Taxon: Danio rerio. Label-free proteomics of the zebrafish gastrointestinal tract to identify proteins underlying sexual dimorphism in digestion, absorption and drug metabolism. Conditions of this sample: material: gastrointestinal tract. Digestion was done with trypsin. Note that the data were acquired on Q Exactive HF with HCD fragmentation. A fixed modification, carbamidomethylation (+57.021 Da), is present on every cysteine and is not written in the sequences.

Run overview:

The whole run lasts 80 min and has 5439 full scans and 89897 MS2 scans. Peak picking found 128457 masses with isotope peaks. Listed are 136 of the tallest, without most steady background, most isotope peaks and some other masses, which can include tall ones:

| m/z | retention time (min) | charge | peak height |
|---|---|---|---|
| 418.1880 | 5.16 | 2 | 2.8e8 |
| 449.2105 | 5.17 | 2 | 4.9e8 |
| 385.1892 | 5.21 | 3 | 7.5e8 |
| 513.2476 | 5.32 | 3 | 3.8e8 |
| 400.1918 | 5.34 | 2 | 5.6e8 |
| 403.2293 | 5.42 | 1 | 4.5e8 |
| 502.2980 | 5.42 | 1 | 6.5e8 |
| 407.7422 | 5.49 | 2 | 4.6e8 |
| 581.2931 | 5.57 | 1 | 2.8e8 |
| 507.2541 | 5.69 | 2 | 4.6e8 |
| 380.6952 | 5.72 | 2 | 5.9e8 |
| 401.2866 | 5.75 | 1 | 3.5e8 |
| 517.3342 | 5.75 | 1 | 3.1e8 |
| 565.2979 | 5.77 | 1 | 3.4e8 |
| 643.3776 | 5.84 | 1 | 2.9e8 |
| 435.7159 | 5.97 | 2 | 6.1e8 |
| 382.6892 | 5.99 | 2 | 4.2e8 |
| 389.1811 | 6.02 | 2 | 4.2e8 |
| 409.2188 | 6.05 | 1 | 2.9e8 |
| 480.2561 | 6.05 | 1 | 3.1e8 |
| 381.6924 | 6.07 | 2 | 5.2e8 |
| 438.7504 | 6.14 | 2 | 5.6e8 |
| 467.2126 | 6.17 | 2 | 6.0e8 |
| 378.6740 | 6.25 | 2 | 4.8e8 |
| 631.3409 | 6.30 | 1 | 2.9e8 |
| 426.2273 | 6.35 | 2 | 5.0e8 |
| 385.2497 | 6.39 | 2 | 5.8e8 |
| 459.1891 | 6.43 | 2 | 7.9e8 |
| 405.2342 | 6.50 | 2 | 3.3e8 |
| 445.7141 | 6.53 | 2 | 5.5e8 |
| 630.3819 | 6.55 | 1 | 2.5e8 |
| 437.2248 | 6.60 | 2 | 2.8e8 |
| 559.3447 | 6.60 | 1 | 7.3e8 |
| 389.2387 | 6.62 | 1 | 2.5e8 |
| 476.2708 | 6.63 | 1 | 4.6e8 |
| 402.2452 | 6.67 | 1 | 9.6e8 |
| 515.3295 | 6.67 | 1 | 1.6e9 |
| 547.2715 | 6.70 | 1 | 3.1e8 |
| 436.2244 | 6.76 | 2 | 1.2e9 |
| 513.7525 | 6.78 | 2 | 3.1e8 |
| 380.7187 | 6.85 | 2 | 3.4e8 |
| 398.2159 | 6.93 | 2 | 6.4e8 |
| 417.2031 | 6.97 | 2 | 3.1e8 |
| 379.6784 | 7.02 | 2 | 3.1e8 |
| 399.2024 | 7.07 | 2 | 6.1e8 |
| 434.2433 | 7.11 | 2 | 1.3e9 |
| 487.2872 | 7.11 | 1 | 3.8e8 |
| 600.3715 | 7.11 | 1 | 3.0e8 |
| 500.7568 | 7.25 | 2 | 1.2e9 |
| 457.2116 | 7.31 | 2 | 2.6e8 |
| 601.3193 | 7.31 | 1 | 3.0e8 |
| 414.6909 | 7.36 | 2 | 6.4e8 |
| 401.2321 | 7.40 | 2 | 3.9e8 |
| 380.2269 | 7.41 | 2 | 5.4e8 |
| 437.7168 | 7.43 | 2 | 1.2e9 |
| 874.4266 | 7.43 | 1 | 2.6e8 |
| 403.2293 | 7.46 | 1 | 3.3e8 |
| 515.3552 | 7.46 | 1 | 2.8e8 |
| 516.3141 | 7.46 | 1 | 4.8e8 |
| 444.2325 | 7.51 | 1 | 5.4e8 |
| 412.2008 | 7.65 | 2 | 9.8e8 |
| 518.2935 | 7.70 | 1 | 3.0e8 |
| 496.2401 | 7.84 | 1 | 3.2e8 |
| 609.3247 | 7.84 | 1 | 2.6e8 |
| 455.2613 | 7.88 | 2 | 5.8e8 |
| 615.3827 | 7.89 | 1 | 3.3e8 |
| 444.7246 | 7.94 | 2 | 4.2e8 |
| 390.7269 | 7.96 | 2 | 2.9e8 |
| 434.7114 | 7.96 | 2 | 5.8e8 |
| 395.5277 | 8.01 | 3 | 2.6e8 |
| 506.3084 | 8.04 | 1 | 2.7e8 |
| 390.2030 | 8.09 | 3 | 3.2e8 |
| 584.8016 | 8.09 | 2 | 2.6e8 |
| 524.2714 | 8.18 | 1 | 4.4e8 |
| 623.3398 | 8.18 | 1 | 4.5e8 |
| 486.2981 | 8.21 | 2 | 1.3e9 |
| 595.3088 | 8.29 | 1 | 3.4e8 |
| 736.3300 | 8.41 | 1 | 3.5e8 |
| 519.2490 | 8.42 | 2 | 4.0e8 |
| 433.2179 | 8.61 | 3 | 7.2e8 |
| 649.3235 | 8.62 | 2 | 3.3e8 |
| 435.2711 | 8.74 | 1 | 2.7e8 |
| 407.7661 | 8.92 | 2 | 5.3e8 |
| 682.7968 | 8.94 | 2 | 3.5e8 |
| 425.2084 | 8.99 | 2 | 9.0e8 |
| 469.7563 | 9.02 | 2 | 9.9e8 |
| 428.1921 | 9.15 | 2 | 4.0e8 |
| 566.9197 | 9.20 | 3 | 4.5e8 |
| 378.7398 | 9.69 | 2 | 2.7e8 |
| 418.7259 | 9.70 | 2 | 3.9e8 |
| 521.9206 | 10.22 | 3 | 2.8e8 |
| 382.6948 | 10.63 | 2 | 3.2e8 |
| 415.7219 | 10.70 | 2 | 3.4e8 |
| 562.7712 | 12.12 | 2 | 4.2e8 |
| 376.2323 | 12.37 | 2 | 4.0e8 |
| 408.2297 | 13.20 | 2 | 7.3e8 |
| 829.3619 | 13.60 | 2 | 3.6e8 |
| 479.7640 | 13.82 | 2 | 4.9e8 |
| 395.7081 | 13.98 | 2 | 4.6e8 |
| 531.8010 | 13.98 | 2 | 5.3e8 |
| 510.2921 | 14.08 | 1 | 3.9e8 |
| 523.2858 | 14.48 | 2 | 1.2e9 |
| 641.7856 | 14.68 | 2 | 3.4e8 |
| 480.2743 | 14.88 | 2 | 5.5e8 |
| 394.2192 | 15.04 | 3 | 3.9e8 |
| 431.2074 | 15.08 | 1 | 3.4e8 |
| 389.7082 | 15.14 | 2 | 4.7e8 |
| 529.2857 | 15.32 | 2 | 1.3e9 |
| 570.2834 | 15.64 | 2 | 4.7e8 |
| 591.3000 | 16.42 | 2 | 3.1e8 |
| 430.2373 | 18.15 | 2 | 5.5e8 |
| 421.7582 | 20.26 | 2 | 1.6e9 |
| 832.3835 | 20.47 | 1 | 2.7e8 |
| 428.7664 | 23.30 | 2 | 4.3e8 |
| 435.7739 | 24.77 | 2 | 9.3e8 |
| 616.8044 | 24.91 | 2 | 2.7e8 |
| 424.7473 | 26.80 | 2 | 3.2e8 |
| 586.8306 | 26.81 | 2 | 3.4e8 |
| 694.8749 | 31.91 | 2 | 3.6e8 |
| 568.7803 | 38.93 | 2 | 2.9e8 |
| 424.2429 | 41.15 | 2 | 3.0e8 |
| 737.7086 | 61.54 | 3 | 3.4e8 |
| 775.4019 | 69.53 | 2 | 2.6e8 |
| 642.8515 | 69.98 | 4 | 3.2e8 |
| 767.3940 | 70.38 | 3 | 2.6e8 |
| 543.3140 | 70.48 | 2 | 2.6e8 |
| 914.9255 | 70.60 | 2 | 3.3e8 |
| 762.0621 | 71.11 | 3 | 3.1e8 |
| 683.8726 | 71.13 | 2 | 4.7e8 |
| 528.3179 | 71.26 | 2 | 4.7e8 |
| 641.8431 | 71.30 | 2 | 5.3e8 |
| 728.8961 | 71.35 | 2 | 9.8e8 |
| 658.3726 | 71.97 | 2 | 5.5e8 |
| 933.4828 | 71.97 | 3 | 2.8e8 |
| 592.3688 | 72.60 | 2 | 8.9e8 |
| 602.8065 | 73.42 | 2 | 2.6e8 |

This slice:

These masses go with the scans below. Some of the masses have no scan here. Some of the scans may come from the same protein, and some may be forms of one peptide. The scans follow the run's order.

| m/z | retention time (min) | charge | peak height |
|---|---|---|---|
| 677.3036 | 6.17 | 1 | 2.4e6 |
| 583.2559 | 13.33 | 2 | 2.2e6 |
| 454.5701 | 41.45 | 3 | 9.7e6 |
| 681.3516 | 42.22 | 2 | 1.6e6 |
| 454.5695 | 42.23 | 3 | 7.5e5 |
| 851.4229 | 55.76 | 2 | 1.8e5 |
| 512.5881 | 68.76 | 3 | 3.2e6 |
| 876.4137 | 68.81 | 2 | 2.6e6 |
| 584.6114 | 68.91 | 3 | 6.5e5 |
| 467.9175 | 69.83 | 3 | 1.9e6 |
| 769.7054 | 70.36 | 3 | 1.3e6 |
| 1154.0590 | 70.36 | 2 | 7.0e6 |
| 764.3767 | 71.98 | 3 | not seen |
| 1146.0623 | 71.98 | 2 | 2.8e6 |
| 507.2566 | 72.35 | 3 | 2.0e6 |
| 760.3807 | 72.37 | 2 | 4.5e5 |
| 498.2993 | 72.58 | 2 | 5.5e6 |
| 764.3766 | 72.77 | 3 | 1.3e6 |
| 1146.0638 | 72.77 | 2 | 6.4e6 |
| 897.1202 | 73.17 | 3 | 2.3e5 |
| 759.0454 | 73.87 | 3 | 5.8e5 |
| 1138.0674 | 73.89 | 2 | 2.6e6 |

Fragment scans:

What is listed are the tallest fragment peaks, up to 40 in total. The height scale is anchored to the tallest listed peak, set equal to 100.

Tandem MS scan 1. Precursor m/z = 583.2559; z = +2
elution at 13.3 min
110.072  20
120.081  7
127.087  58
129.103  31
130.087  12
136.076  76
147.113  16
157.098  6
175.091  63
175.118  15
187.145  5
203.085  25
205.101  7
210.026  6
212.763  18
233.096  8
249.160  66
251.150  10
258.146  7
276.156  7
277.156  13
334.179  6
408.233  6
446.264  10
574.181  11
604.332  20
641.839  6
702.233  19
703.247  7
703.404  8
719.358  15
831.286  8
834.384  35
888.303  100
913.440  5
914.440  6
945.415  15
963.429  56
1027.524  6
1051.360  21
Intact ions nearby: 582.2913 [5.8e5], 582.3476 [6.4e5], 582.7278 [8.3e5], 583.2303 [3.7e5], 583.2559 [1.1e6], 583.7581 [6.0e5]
Best match: AMEDDGTGLEK
Est. probability: 0.99
Peaks accounted for: {"129.103": "y1-H2O+", "130.087": "y1-NH3+", "147.113": "y1+", "175.091": "a2+", "203.085": "b2+", "258.146": "y2-H2O+", "276.156": "y2+", "446.264": "y4+", "604.332": "y6+", "719.358": "y7+", "834.384": "y8+", "945.415": "y9-H2O+", "963.429": "y9+"}

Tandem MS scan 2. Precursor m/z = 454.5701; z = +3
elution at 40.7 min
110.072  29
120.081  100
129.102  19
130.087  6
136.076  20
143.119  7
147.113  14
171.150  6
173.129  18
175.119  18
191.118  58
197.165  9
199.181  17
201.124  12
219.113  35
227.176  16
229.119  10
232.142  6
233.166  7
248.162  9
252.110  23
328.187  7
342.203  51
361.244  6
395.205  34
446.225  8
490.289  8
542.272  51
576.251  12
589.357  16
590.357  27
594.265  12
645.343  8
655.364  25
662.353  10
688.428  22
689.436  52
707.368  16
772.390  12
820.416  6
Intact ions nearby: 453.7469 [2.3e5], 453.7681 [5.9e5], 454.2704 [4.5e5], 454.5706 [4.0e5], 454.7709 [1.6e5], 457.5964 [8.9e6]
Best match: HNPTGSLLFYGR
Est. probability: 0.99
Peaks accounted for: {"110.072": "imm. H", "120.081": "imm. F", "136.076": "imm. Y", "173.129": "int. SL-CO", "175.119": "y1+", "199.181": "int. LL-CO", "201.124": "int. SL", "227.176": "int. LL", "232.142": "y2+", "252.110": "b2+", "328.187": "y5++", "395.205": "y3+", "542.272": "y4+", "576.251": "b6-H2O+", "594.265": "b6+", "655.364": "y5+", "820.416": "b8+"}

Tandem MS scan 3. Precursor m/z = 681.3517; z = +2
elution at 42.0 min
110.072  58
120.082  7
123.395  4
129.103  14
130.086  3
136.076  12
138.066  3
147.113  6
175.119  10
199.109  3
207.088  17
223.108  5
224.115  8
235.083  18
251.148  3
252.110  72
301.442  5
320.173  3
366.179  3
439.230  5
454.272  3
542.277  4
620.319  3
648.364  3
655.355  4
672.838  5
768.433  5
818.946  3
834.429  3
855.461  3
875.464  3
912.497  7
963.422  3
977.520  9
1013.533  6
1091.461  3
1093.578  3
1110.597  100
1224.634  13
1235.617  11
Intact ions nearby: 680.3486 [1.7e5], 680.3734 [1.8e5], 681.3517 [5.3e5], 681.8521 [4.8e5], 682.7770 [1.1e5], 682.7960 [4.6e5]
The same neutral mass as scan 2, in a different charge state. The peaks in common include that scan's b2+, y1+, y4+ and y5+.
Best match: HNPTGSLLFYGR
Est. probability: 0.99
Peaks accounted for: {"110.072": "imm. H", "120.082": "imm. F", "136.076": "imm. Y", "175.119": "y1+", "199.109": "int. PT", "224.115": "a2+", "235.083": "b2-NH3+", "252.110": "b2+", "542.277": "y4+", "655.355": "y5+", "672.838": "parent-NH3++", "768.433": "y6+", "855.461": "y7+", "912.497": "y8+", "1013.533": "y9+", "1093.578": "y10-NH3+", "1110.597": "y10+", "1224.634": "y11+"}

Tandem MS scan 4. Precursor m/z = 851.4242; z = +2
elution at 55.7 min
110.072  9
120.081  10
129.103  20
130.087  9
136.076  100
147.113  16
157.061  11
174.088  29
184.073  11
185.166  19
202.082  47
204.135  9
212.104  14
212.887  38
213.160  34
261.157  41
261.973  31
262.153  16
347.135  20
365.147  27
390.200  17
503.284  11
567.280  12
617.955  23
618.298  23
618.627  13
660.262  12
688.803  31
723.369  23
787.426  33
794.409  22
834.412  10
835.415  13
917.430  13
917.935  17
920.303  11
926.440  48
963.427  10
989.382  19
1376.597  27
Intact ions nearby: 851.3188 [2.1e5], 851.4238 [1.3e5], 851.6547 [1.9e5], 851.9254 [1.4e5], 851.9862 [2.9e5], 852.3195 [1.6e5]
Best match: VLLPNAMEDDGTGLEK
Est. probability: 0.75
Other contenders: none of these [0.25]
Peaks accounted for: {"129.103": "y1-H2O+", "130.087": "y1-NH3+", "147.113": "y1+", "185.166": "a2+", "213.160": "b2+", "688.803": "y13++", "963.427": "y9+", "1376.597": "y13+"}

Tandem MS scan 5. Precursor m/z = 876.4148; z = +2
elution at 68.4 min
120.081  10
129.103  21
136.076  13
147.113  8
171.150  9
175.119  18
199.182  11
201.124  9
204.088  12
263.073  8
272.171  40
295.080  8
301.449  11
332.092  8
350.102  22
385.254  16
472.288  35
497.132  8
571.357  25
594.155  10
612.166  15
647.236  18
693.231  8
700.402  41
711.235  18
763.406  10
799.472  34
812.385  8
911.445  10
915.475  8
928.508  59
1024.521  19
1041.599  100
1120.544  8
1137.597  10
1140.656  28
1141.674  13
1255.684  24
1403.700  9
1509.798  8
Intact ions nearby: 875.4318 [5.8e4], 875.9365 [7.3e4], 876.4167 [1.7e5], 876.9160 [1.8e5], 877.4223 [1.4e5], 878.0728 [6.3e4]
Best match: SDM(ox)M(ox)DVLEVEVSLPR
Est. probability: 0.99
Peaks accounted for: {"175.119": "y1+", "201.124": "int. SL", "272.171": "y2+", "295.080": "int. M(ox)M(ox)", "332.092": "b3-H2O+", "350.102": "b3+", "385.254": "y3+", "472.288": "y4+", "497.132": "b4+", "571.357": "y5+", "594.155": "b5-H2O+", "612.166": "b5+", "647.236": "b6-CH4SO+", "693.231": "b6-H2O+", "700.402": "y6+", "711.235": "b6+", "799.472": "y7+", "928.508": "y8+", "1041.599": "y9+", "1140.656": "y10+", "1255.684": "y11+"}

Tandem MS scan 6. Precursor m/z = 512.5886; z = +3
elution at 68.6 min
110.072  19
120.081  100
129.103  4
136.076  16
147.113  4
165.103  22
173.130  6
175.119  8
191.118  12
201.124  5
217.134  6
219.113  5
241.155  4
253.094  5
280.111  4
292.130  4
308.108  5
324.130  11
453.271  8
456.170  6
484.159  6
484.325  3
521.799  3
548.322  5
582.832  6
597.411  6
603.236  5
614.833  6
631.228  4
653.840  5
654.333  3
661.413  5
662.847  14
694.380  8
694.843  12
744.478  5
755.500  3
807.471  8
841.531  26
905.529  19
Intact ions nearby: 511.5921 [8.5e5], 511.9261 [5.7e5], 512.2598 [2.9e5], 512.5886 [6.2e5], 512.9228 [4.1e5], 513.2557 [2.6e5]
Best match: FCADHPFLM(ox)LIR
Est. probability: 0.99
Peaks accounted for: {"110.072": "imm. H", "120.081": "imm. F", "175.119": "y1+", "253.094": "int. DH", "280.111": "a2+", "308.108": "b2+", "324.130": "int. ADH", "453.271": "y7++", "484.159": "int. CADH", "484.325": "y4-CH4SO+", "521.799": "y8++", "548.322": "y4+", "582.832": "y10-CH4SO++", "597.411": "y5-CH4SO+", "603.236": "a5+", "614.833": "y10++", "631.228": "b5+", "661.413": "y5+", "662.847": "y11-CH4SO++", "694.843": "y11++", "744.478": "y6-CH4SO+", "841.531": "y7-CH4SO+", "905.529": "y7+"}

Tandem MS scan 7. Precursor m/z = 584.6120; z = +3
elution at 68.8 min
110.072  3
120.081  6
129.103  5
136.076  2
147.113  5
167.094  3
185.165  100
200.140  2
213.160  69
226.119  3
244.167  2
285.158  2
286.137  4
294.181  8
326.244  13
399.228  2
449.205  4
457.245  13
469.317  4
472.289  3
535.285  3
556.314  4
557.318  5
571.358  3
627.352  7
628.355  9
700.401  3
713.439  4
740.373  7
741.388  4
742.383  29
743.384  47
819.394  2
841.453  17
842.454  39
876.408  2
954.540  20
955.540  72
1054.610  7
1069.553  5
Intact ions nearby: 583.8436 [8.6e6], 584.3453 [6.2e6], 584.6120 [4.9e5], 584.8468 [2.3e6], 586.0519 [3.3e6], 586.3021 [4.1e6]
The same neutral mass as scan 5, at another charge and at about the same time. Recurring here: that scan's y4+, y5+ and y6+.
Best match: SDM(ox)M(ox)DVLEVEVSLPR
Est. probability: 0.90
Peaks accounted for: {"472.289": "y4+", "571.358": "y5+", "628.355": "y11++", "700.401": "y6+", "876.408": "parent++"}
Probably co-isolated: LVLVNAVYFK, 2+, precursor 583.35. Ions: y1+ 147.113, b2+ 213.160, y2+ 294.181, b3+ 326.244, y3+ 457.245, y4+ 556.314, y5+ 627.352, y6+ 741.388

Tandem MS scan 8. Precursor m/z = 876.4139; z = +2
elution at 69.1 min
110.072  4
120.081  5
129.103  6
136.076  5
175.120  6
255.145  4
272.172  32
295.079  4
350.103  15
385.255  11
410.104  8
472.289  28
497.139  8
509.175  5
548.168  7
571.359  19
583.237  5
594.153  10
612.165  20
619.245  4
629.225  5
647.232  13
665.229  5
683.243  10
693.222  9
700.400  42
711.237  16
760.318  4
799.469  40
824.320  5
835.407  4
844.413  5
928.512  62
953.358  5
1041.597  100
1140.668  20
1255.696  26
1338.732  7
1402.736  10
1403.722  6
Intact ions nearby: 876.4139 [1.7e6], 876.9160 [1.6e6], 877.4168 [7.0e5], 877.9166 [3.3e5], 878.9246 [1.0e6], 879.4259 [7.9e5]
The same neutral mass as scan 7, at another charge and at about the same time. Recurring here: that scan's y4+, y5+ and y6+.
Best match: SDM(ox)M(ox)DVLEVEVSLPR
Est. probability: 0.99
Peaks accounted for: {"175.120": "y1+", "255.145": "y2-NH3+", "272.172": "y2+", "295.079": "int. M(ox)M(ox)", "350.103": "b3+", "385.255": "y3+", "410.104": "int. DM(ox)M(ox)", "472.289": "y4+", "497.139": "b4+", "509.175": "int. M(ox)M(ox)DV", "548.168": "b5-CH4SO+", "571.359": "y5+", "594.153": "b5-H2O+", "612.165": "b5+", "647.232": "b6-CH4SO+", "683.243": "a6+", "693.222": "b6-H2O+", "700.400": "y6+", "711.237": "b6+", "760.318": "b7-CH4SO+", "799.469": "y7+", "824.320": "b7+", "844.413": "parent-CH4SO++", "928.512": "y8+", "953.358": "b8+", "1041.597": "y9+", "1140.668": "y10+", "1255.696": "y11+", "1338.732": "y12-CH4SO+", "1402.736": "y12+"}

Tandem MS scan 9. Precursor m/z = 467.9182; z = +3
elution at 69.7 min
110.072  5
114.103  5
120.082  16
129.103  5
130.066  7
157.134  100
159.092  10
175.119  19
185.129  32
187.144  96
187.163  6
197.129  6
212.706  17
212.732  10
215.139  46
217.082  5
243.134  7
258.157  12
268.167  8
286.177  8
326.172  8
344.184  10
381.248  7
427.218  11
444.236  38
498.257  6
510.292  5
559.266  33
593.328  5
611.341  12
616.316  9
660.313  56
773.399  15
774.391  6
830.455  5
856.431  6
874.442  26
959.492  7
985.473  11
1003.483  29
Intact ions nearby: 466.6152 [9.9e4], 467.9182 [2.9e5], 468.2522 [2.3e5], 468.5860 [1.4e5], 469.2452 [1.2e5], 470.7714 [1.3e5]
Best match: ALTLETLTDWT(-h2o)R
Est. probability: 0.90
Peaks accounted for: {"157.134": "a2+", "159.092": "imm. W", "175.119": "y1+", "185.129": "b2+", "187.144": "int. LT-CO", "197.129": "int. LT-H2O", "215.139": "int. LT", "217.082": "int. TD", "243.134": "int. LE", "258.157": "y2+", "268.167": "b3-H2O+", "286.177": "b3+", "326.172": "int. TLE-H2O", "344.184": "int. TLE", "381.248": "b4-H2O+", "444.236": "y3+", "510.292": "b5-H2O+", "559.266": "y4+", "611.341": "b6-H2O+", "660.313": "y5+", "773.399": "y6+", "856.431": "y7-H2O+", "874.442": "y7+", "985.473": "y8-H2O+", "1003.483": "y8+"}

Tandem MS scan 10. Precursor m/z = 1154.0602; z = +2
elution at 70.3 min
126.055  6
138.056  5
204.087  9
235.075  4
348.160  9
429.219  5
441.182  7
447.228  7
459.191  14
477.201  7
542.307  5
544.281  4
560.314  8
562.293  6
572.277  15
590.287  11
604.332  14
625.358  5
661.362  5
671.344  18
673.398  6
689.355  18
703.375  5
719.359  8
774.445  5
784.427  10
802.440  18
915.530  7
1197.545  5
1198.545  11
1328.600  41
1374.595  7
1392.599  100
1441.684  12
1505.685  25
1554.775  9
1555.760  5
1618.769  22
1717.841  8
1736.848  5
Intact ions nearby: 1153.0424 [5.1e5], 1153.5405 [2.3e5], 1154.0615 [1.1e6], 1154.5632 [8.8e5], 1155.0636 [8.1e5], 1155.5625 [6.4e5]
Best match: ELSM(ox)LVLLPNAM(ox)EDDGTGLEK
Est. probability: 0.90
Peaks accounted for: {"235.075": "int. SM(ox)", "348.160": "int. LSM(ox)", "447.228": "int. SM(ox)LV", "459.191": "b4-H2O+", "477.201": "b4+", "562.293": "a5+", "572.277": "b5-H2O+", "590.287": "b5+", "604.332": "y6+", "625.358": "b6-CH4SO+", "661.362": "a6+", "671.344": "b6-H2O+", "689.355": "b6+", "719.359": "y7+", "774.445": "a7+", "784.427": "b7-H2O+", "802.440": "b7+", "915.530": "b8+", "1328.600": "y13-CH4SO+", "1374.595": "y13-H2O+", "1392.599": "y13+", "1441.684": "y14-CH4SO+", "1505.685": "y14+", "1554.775": "y15-CH4SO+", "1618.769": "y15+", "1717.841": "y16+"}

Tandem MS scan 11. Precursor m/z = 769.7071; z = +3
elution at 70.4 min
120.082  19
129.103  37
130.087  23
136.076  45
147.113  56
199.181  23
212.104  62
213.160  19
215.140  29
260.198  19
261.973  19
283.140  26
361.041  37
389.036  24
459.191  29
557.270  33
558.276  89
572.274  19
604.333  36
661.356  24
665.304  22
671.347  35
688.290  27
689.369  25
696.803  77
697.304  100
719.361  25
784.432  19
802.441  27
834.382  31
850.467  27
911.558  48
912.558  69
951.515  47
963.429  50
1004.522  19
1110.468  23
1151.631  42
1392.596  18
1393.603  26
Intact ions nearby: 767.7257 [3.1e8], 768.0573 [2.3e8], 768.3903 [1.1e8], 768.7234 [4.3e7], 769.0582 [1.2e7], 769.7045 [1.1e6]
The same neutral mass as scan 10, in a different charge state and at about the same time. Shared peaks include that scan's b7+, y6+, y7+ and y13+.
Best match: ELSM(ox)LVLLPNAM(ox)EDDGTGLEK
Est. probability: 0.90
Peaks accounted for: {"129.103": "y1-H2O+", "130.087": "y1-NH3+", "147.113": "y1+", "215.140": "a2+", "283.140": "int. PNA", "459.191": "b4-H2O+", "572.274": "b5-H2O+", "604.333": "y6+", "671.347": "b6-H2O+", "688.290": "y13-NH3++", "696.803": "y13++", "697.304": "y13++ isotope", "719.361": "y7+", "784.432": "b7-H2O+", "802.441": "b7+", "834.382": "y8+", "963.429": "y9+", "1110.468": "y10+", "1392.596": "y13+", "1393.603": "y13+ isotope"}

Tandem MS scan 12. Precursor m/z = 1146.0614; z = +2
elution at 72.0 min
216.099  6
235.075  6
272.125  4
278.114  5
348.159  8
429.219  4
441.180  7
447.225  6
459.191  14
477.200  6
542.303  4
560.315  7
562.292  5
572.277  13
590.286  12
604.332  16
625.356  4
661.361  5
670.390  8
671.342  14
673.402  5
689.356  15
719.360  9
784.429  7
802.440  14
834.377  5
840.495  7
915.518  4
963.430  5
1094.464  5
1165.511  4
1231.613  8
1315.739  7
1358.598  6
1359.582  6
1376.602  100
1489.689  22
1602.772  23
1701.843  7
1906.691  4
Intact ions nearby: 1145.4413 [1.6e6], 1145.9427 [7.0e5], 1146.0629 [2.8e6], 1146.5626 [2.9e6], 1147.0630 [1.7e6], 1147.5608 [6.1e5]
Compared with scan 11, the neutral mass is about 15.99 Da lighter. Recurring here: scan 11's b7+, y6+, y7+ and y9+. Shifted by that mass: scan 11's y10+ to 1094.464, y13+ to 1376.602.
Best match: ELSM(ox)LVLLPNAMEDDGTGLEK
Est. probability: 0.99
Peaks accounted for: {"216.099": "int. GTG", "235.075": "int. SM(ox)", "348.159": "int. LSM(ox)", "447.225": "int. SM(ox)LV", "459.191": "b4-H2O+", "477.200": "b4+", "562.292": "a5+", "572.277": "b5-H2O+", "590.286": "b5+", "604.332": "y6+", "625.356": "b6-CH4SO+", "661.361": "a6+", "671.342": "b6-H2O+", "689.356": "b6+", "719.360": "y7+", "784.429": "b7-H2O+", "802.440": "b7+", "915.518": "b8+", "963.430": "y9+", "1094.464": "y10+", "1165.511": "y11+", "1358.598": "y13-H2O+", "1359.582": "y13-NH3+", "1376.602": "y13+", "1489.689": "y14+", "1602.772": "y15+", "1701.843": "y16+"}

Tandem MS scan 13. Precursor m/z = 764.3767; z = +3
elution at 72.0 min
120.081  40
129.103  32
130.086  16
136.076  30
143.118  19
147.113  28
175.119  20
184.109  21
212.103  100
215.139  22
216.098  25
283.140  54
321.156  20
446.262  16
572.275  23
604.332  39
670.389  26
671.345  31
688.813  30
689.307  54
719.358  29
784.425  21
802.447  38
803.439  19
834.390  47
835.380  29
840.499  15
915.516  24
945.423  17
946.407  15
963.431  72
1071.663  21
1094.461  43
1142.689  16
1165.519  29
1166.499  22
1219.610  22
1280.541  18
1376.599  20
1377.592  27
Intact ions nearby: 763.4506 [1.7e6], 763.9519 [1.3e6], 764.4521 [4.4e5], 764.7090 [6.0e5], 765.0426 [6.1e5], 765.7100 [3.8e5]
The same neutral mass as scan 12, at another charge and at about the same time. Recurring here: scan 12's b7+, b8+, y6+, y7+, y9+, y10+, y11+ and y13+.
Best match: ELSM(ox)LVLLPNAMEDDGTGLEK
Est. probability: 0.99
Peaks accounted for: {"129.103": "y1-H2O+", "130.086": "y1-NH3+", "147.113": "y1+", "184.109": "int. PN-CO", "212.103": "int. PN", "215.139": "a2+", "216.098": "int. GTG", "283.140": "int. PNA", "446.262": "y4+", "572.275": "b5-H2O+", "604.332": "y6+", "671.345": "b6-H2O+", "688.813": "y13++", "719.358": "y7+", "784.425": "b7-H2O+", "802.447": "b7+", "834.390": "y8+", "915.516": "b8+", "945.423": "y9-H2O+", "946.407": "y9-NH3+", "963.431": "y9+", "1094.461": "y10+", "1165.519": "y11+", "1376.599": "y13+", "1377.592": "y13+ isotope"}

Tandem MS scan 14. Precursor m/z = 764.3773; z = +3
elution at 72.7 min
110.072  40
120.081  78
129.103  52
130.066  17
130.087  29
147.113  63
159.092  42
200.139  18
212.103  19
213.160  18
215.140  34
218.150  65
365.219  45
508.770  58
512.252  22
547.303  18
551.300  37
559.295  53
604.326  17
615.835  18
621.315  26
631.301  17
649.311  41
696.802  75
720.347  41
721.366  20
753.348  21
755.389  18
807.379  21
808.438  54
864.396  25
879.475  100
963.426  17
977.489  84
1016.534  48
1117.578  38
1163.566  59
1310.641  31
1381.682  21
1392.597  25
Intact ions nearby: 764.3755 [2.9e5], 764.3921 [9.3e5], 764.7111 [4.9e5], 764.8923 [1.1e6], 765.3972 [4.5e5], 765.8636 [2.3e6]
The same precursor as scan 13. A modification may sit on another residue here, which would move the fragments between the two sites. Recurring here: that scan's y1+, y6+ and y9+.
Best match: ELSMLVLLPNAM(ox)EDDGTGLEK
Est. probability: 0.90
Peaks accounted for: {"129.103": "y1-H2O+", "130.066": "y2-NH3++", "130.087": "y1-NH3+", "147.113": "y1+", "215.140": "a2+", "547.303": "y5+", "604.326": "y6+", "696.802": "y13++", "721.366": "y20+++", "753.348": "y14++", "963.426": "y9+", "1392.597": "y13+"}

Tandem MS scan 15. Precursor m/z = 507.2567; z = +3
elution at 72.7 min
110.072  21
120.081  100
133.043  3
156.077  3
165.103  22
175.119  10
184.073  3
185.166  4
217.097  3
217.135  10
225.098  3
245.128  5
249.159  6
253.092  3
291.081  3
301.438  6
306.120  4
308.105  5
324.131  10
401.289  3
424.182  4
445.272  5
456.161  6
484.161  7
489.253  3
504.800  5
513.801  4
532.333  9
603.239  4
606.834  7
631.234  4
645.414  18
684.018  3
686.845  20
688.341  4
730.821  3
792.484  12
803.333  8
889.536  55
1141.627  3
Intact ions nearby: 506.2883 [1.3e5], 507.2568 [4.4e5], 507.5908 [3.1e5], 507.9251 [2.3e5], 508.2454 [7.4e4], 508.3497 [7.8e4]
Compared with scan 6, this peptide measures about 16.00 Da lighter. The peaks in common include that scan's b2+, b5+ and y1+. Moved by the same mass, divided by the ion's charge: that scan's y4+ to 532.333, y5+ to 645.414, y7+ to 889.536, y7++ to 445.272, y8++ to 513.801.
Best match: FCADHPFLMLIR
Est. probability: 0.99
Peaks accounted for: {"110.072": "imm. H", "120.081": "imm. F", "133.043": "imm. C(cam)", "175.119": "y1+", "217.135": "int. PF-CO", "225.098": "int. DH-CO", "245.128": "int. PF", "253.092": "int. DH", "308.105": "b2+", "324.131": "int. ADH", "401.289": "y3+", "445.272": "y7++", "484.161": "int. CADH", "489.253": "int. PFLM", "513.801": "y8++", "532.333": "y4+", "603.239": "a5+", "606.834": "y10++", "631.234": "b5+", "645.414": "y5+", "686.845": "y11++", "792.484": "y6+", "889.536": "y7+", "1141.627": "y9+"}

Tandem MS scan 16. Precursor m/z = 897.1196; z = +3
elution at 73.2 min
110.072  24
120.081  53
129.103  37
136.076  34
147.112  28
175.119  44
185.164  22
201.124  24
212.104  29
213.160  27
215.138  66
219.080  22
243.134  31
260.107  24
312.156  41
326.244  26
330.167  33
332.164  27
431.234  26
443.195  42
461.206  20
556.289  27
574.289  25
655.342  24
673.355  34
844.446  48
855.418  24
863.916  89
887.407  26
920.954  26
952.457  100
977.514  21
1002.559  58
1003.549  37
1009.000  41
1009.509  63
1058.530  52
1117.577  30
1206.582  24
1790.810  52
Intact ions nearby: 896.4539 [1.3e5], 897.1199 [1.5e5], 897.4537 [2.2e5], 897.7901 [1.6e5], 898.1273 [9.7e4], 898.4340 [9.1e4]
Against scan 14, this peptide measures about 398.23 Da heavier. Shifted by that mass, divided by the ion's charge: that scan's y6+ to 1002.559 (y9+ here), y13+ to 1790.810 (y16+ here), y14++ to 952.457 (y17++ here).
Best match: ELSMLVLLPNAM(ox)EDDGTGLEKLER
Est. probability: 0.90
Peaks accounted for: {"175.119": "y1+", "185.164": "int. LV-CO", "201.124": "int. LS", "212.104": "int. PN", "213.160": "int. LV", "215.138": "a2+", "219.080": "int. SM", "243.134": "b2+", "312.156": "b3-H2O+", "326.244": "int. LVL", "330.167": "b3+", "332.164": "int. LSM", "431.234": "int. SMLV", "443.195": "b4-H2O+", "461.206": "b4+", "556.289": "b5-H2O+", "574.289": "b5+", "655.342": "b6-H2O+", "673.355": "b6+", "887.407": "y16-NH3++", "952.457": "y17++", "1002.559": "y9+", "1009.000": "y18++", "1009.509": "y18++ isotope", "1058.530": "y19++", "1117.577": "y10+", "1790.810": "y16+"}

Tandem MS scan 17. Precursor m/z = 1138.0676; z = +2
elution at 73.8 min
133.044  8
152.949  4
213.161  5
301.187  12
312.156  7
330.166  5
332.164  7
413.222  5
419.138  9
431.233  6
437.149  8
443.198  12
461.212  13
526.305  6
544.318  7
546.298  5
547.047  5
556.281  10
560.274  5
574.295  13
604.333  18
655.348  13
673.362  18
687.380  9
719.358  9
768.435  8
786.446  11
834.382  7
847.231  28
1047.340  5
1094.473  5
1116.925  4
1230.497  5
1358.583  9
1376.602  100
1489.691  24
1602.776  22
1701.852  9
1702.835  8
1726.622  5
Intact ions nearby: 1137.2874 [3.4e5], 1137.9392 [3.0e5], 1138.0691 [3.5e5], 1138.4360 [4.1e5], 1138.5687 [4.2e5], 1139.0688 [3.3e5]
Against scan 12, this peptide measures about 15.99 Da lighter. Shared peaks include scan 12's y6+, y7+, y10+, y13+, y14+, y15+ and y16+. Shifted by that mass: scan 12's b4+ to 461.212, b5+ to 574.295, b6+ to 673.362, b7+ to 786.446.
Best match: ELSMLVLLPNAMEDDGTGLEK
Est. probability: 0.99
Peaks accounted for: {"213.161": "int. LV", "312.156": "b3-H2O+", "330.166": "b3+", "332.164": "int. LSM", "431.233": "int. SMLV", "443.198": "b4-H2O+", "461.212": "b4+", "546.298": "a5+", "556.281": "b5-H2O+", "574.295": "b5+", "604.333": "y6+", "655.348": "b6-H2O+", "673.362": "b6+", "719.358": "y7+", "768.435": "b7-H2O+", "786.446": "b7+", "834.382": "y8+", "1094.473": "y10+", "1358.583": "y13-H2O+", "1376.602": "y13+", "1489.691": "y14+", "1602.776": "y15+", "1701.852": "y16+"}

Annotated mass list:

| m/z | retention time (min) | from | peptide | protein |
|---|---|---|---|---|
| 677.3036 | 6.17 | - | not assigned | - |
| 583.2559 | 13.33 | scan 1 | AMEDDGTGLEK | serpinb1l3 |
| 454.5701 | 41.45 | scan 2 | HNPTGSLLFYGR | serpinb1l3 |
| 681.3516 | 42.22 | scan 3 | HNPTGSLLFYGR | serpinb1l3 |
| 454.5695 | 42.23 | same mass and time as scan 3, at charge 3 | HNPTGSLLFYGR | serpinb1l3 |
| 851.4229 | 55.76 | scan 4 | VLLPNAMEDDGTGLEK (uncertain) | serpinb1l3, if the peptide is right |
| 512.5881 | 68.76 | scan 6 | FCADHPFLM(ox)LIR | serpinb1l3 |
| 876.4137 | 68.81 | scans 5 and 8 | SDM(ox)M(ox)DVLEVEVSLPR | serpinb1l3 |
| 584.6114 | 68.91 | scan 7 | SDM(ox)M(ox)DVLEVEVSLPR | serpinb1l3 |
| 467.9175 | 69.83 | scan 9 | ALTLETLTDWT(-h2o)R | serpinb1l3 |
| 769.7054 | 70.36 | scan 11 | ELSM(ox)LVLLPNAM(ox)EDDGTGLEK | serpinb1l3 |
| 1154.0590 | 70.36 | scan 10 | ELSM(ox)LVLLPNAM(ox)EDDGTGLEK | serpinb1l3 |
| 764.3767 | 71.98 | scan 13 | ELSM(ox)LVLLPNAMEDDGTGLEK | serpinb1l3 |
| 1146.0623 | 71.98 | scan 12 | ELSM(ox)LVLLPNAMEDDGTGLEK | serpinb1l3 |
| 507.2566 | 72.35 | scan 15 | FCADHPFLMLIR | serpinb1l3 |
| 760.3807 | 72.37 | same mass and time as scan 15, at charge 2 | FCADHPFLMLIR | serpinb1l3 |
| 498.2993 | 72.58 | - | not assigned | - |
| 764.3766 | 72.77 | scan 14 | ELSMLVLLPNAM(ox)EDDGTGLEK | serpinb1l3 |
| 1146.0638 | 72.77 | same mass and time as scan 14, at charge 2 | ELSMLVLLPNAM(ox)EDDGTGLEK | serpinb1l3 |
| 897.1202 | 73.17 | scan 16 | ELSMLVLLPNAM(ox)EDDGTGLEKLER | serpinb1l3 |
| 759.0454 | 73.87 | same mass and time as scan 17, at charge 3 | ELSMLVLLPNAMEDDGTGLEK | serpinb1l3 |
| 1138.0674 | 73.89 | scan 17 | ELSMLVLLPNAMEDDGTGLEK | serpinb1l3 |

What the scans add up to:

- Scans 1, 2, 3, 5, 6, 7, 8, 9, 10, 11, 12, 13, 14, 15, 16 and 17: 7 peptides of Serpin B6 (serpinb1l3, Q7T309). These scans cover residues 226-276 and 353-376 of its 380 residues. Scan 4 may belong here too.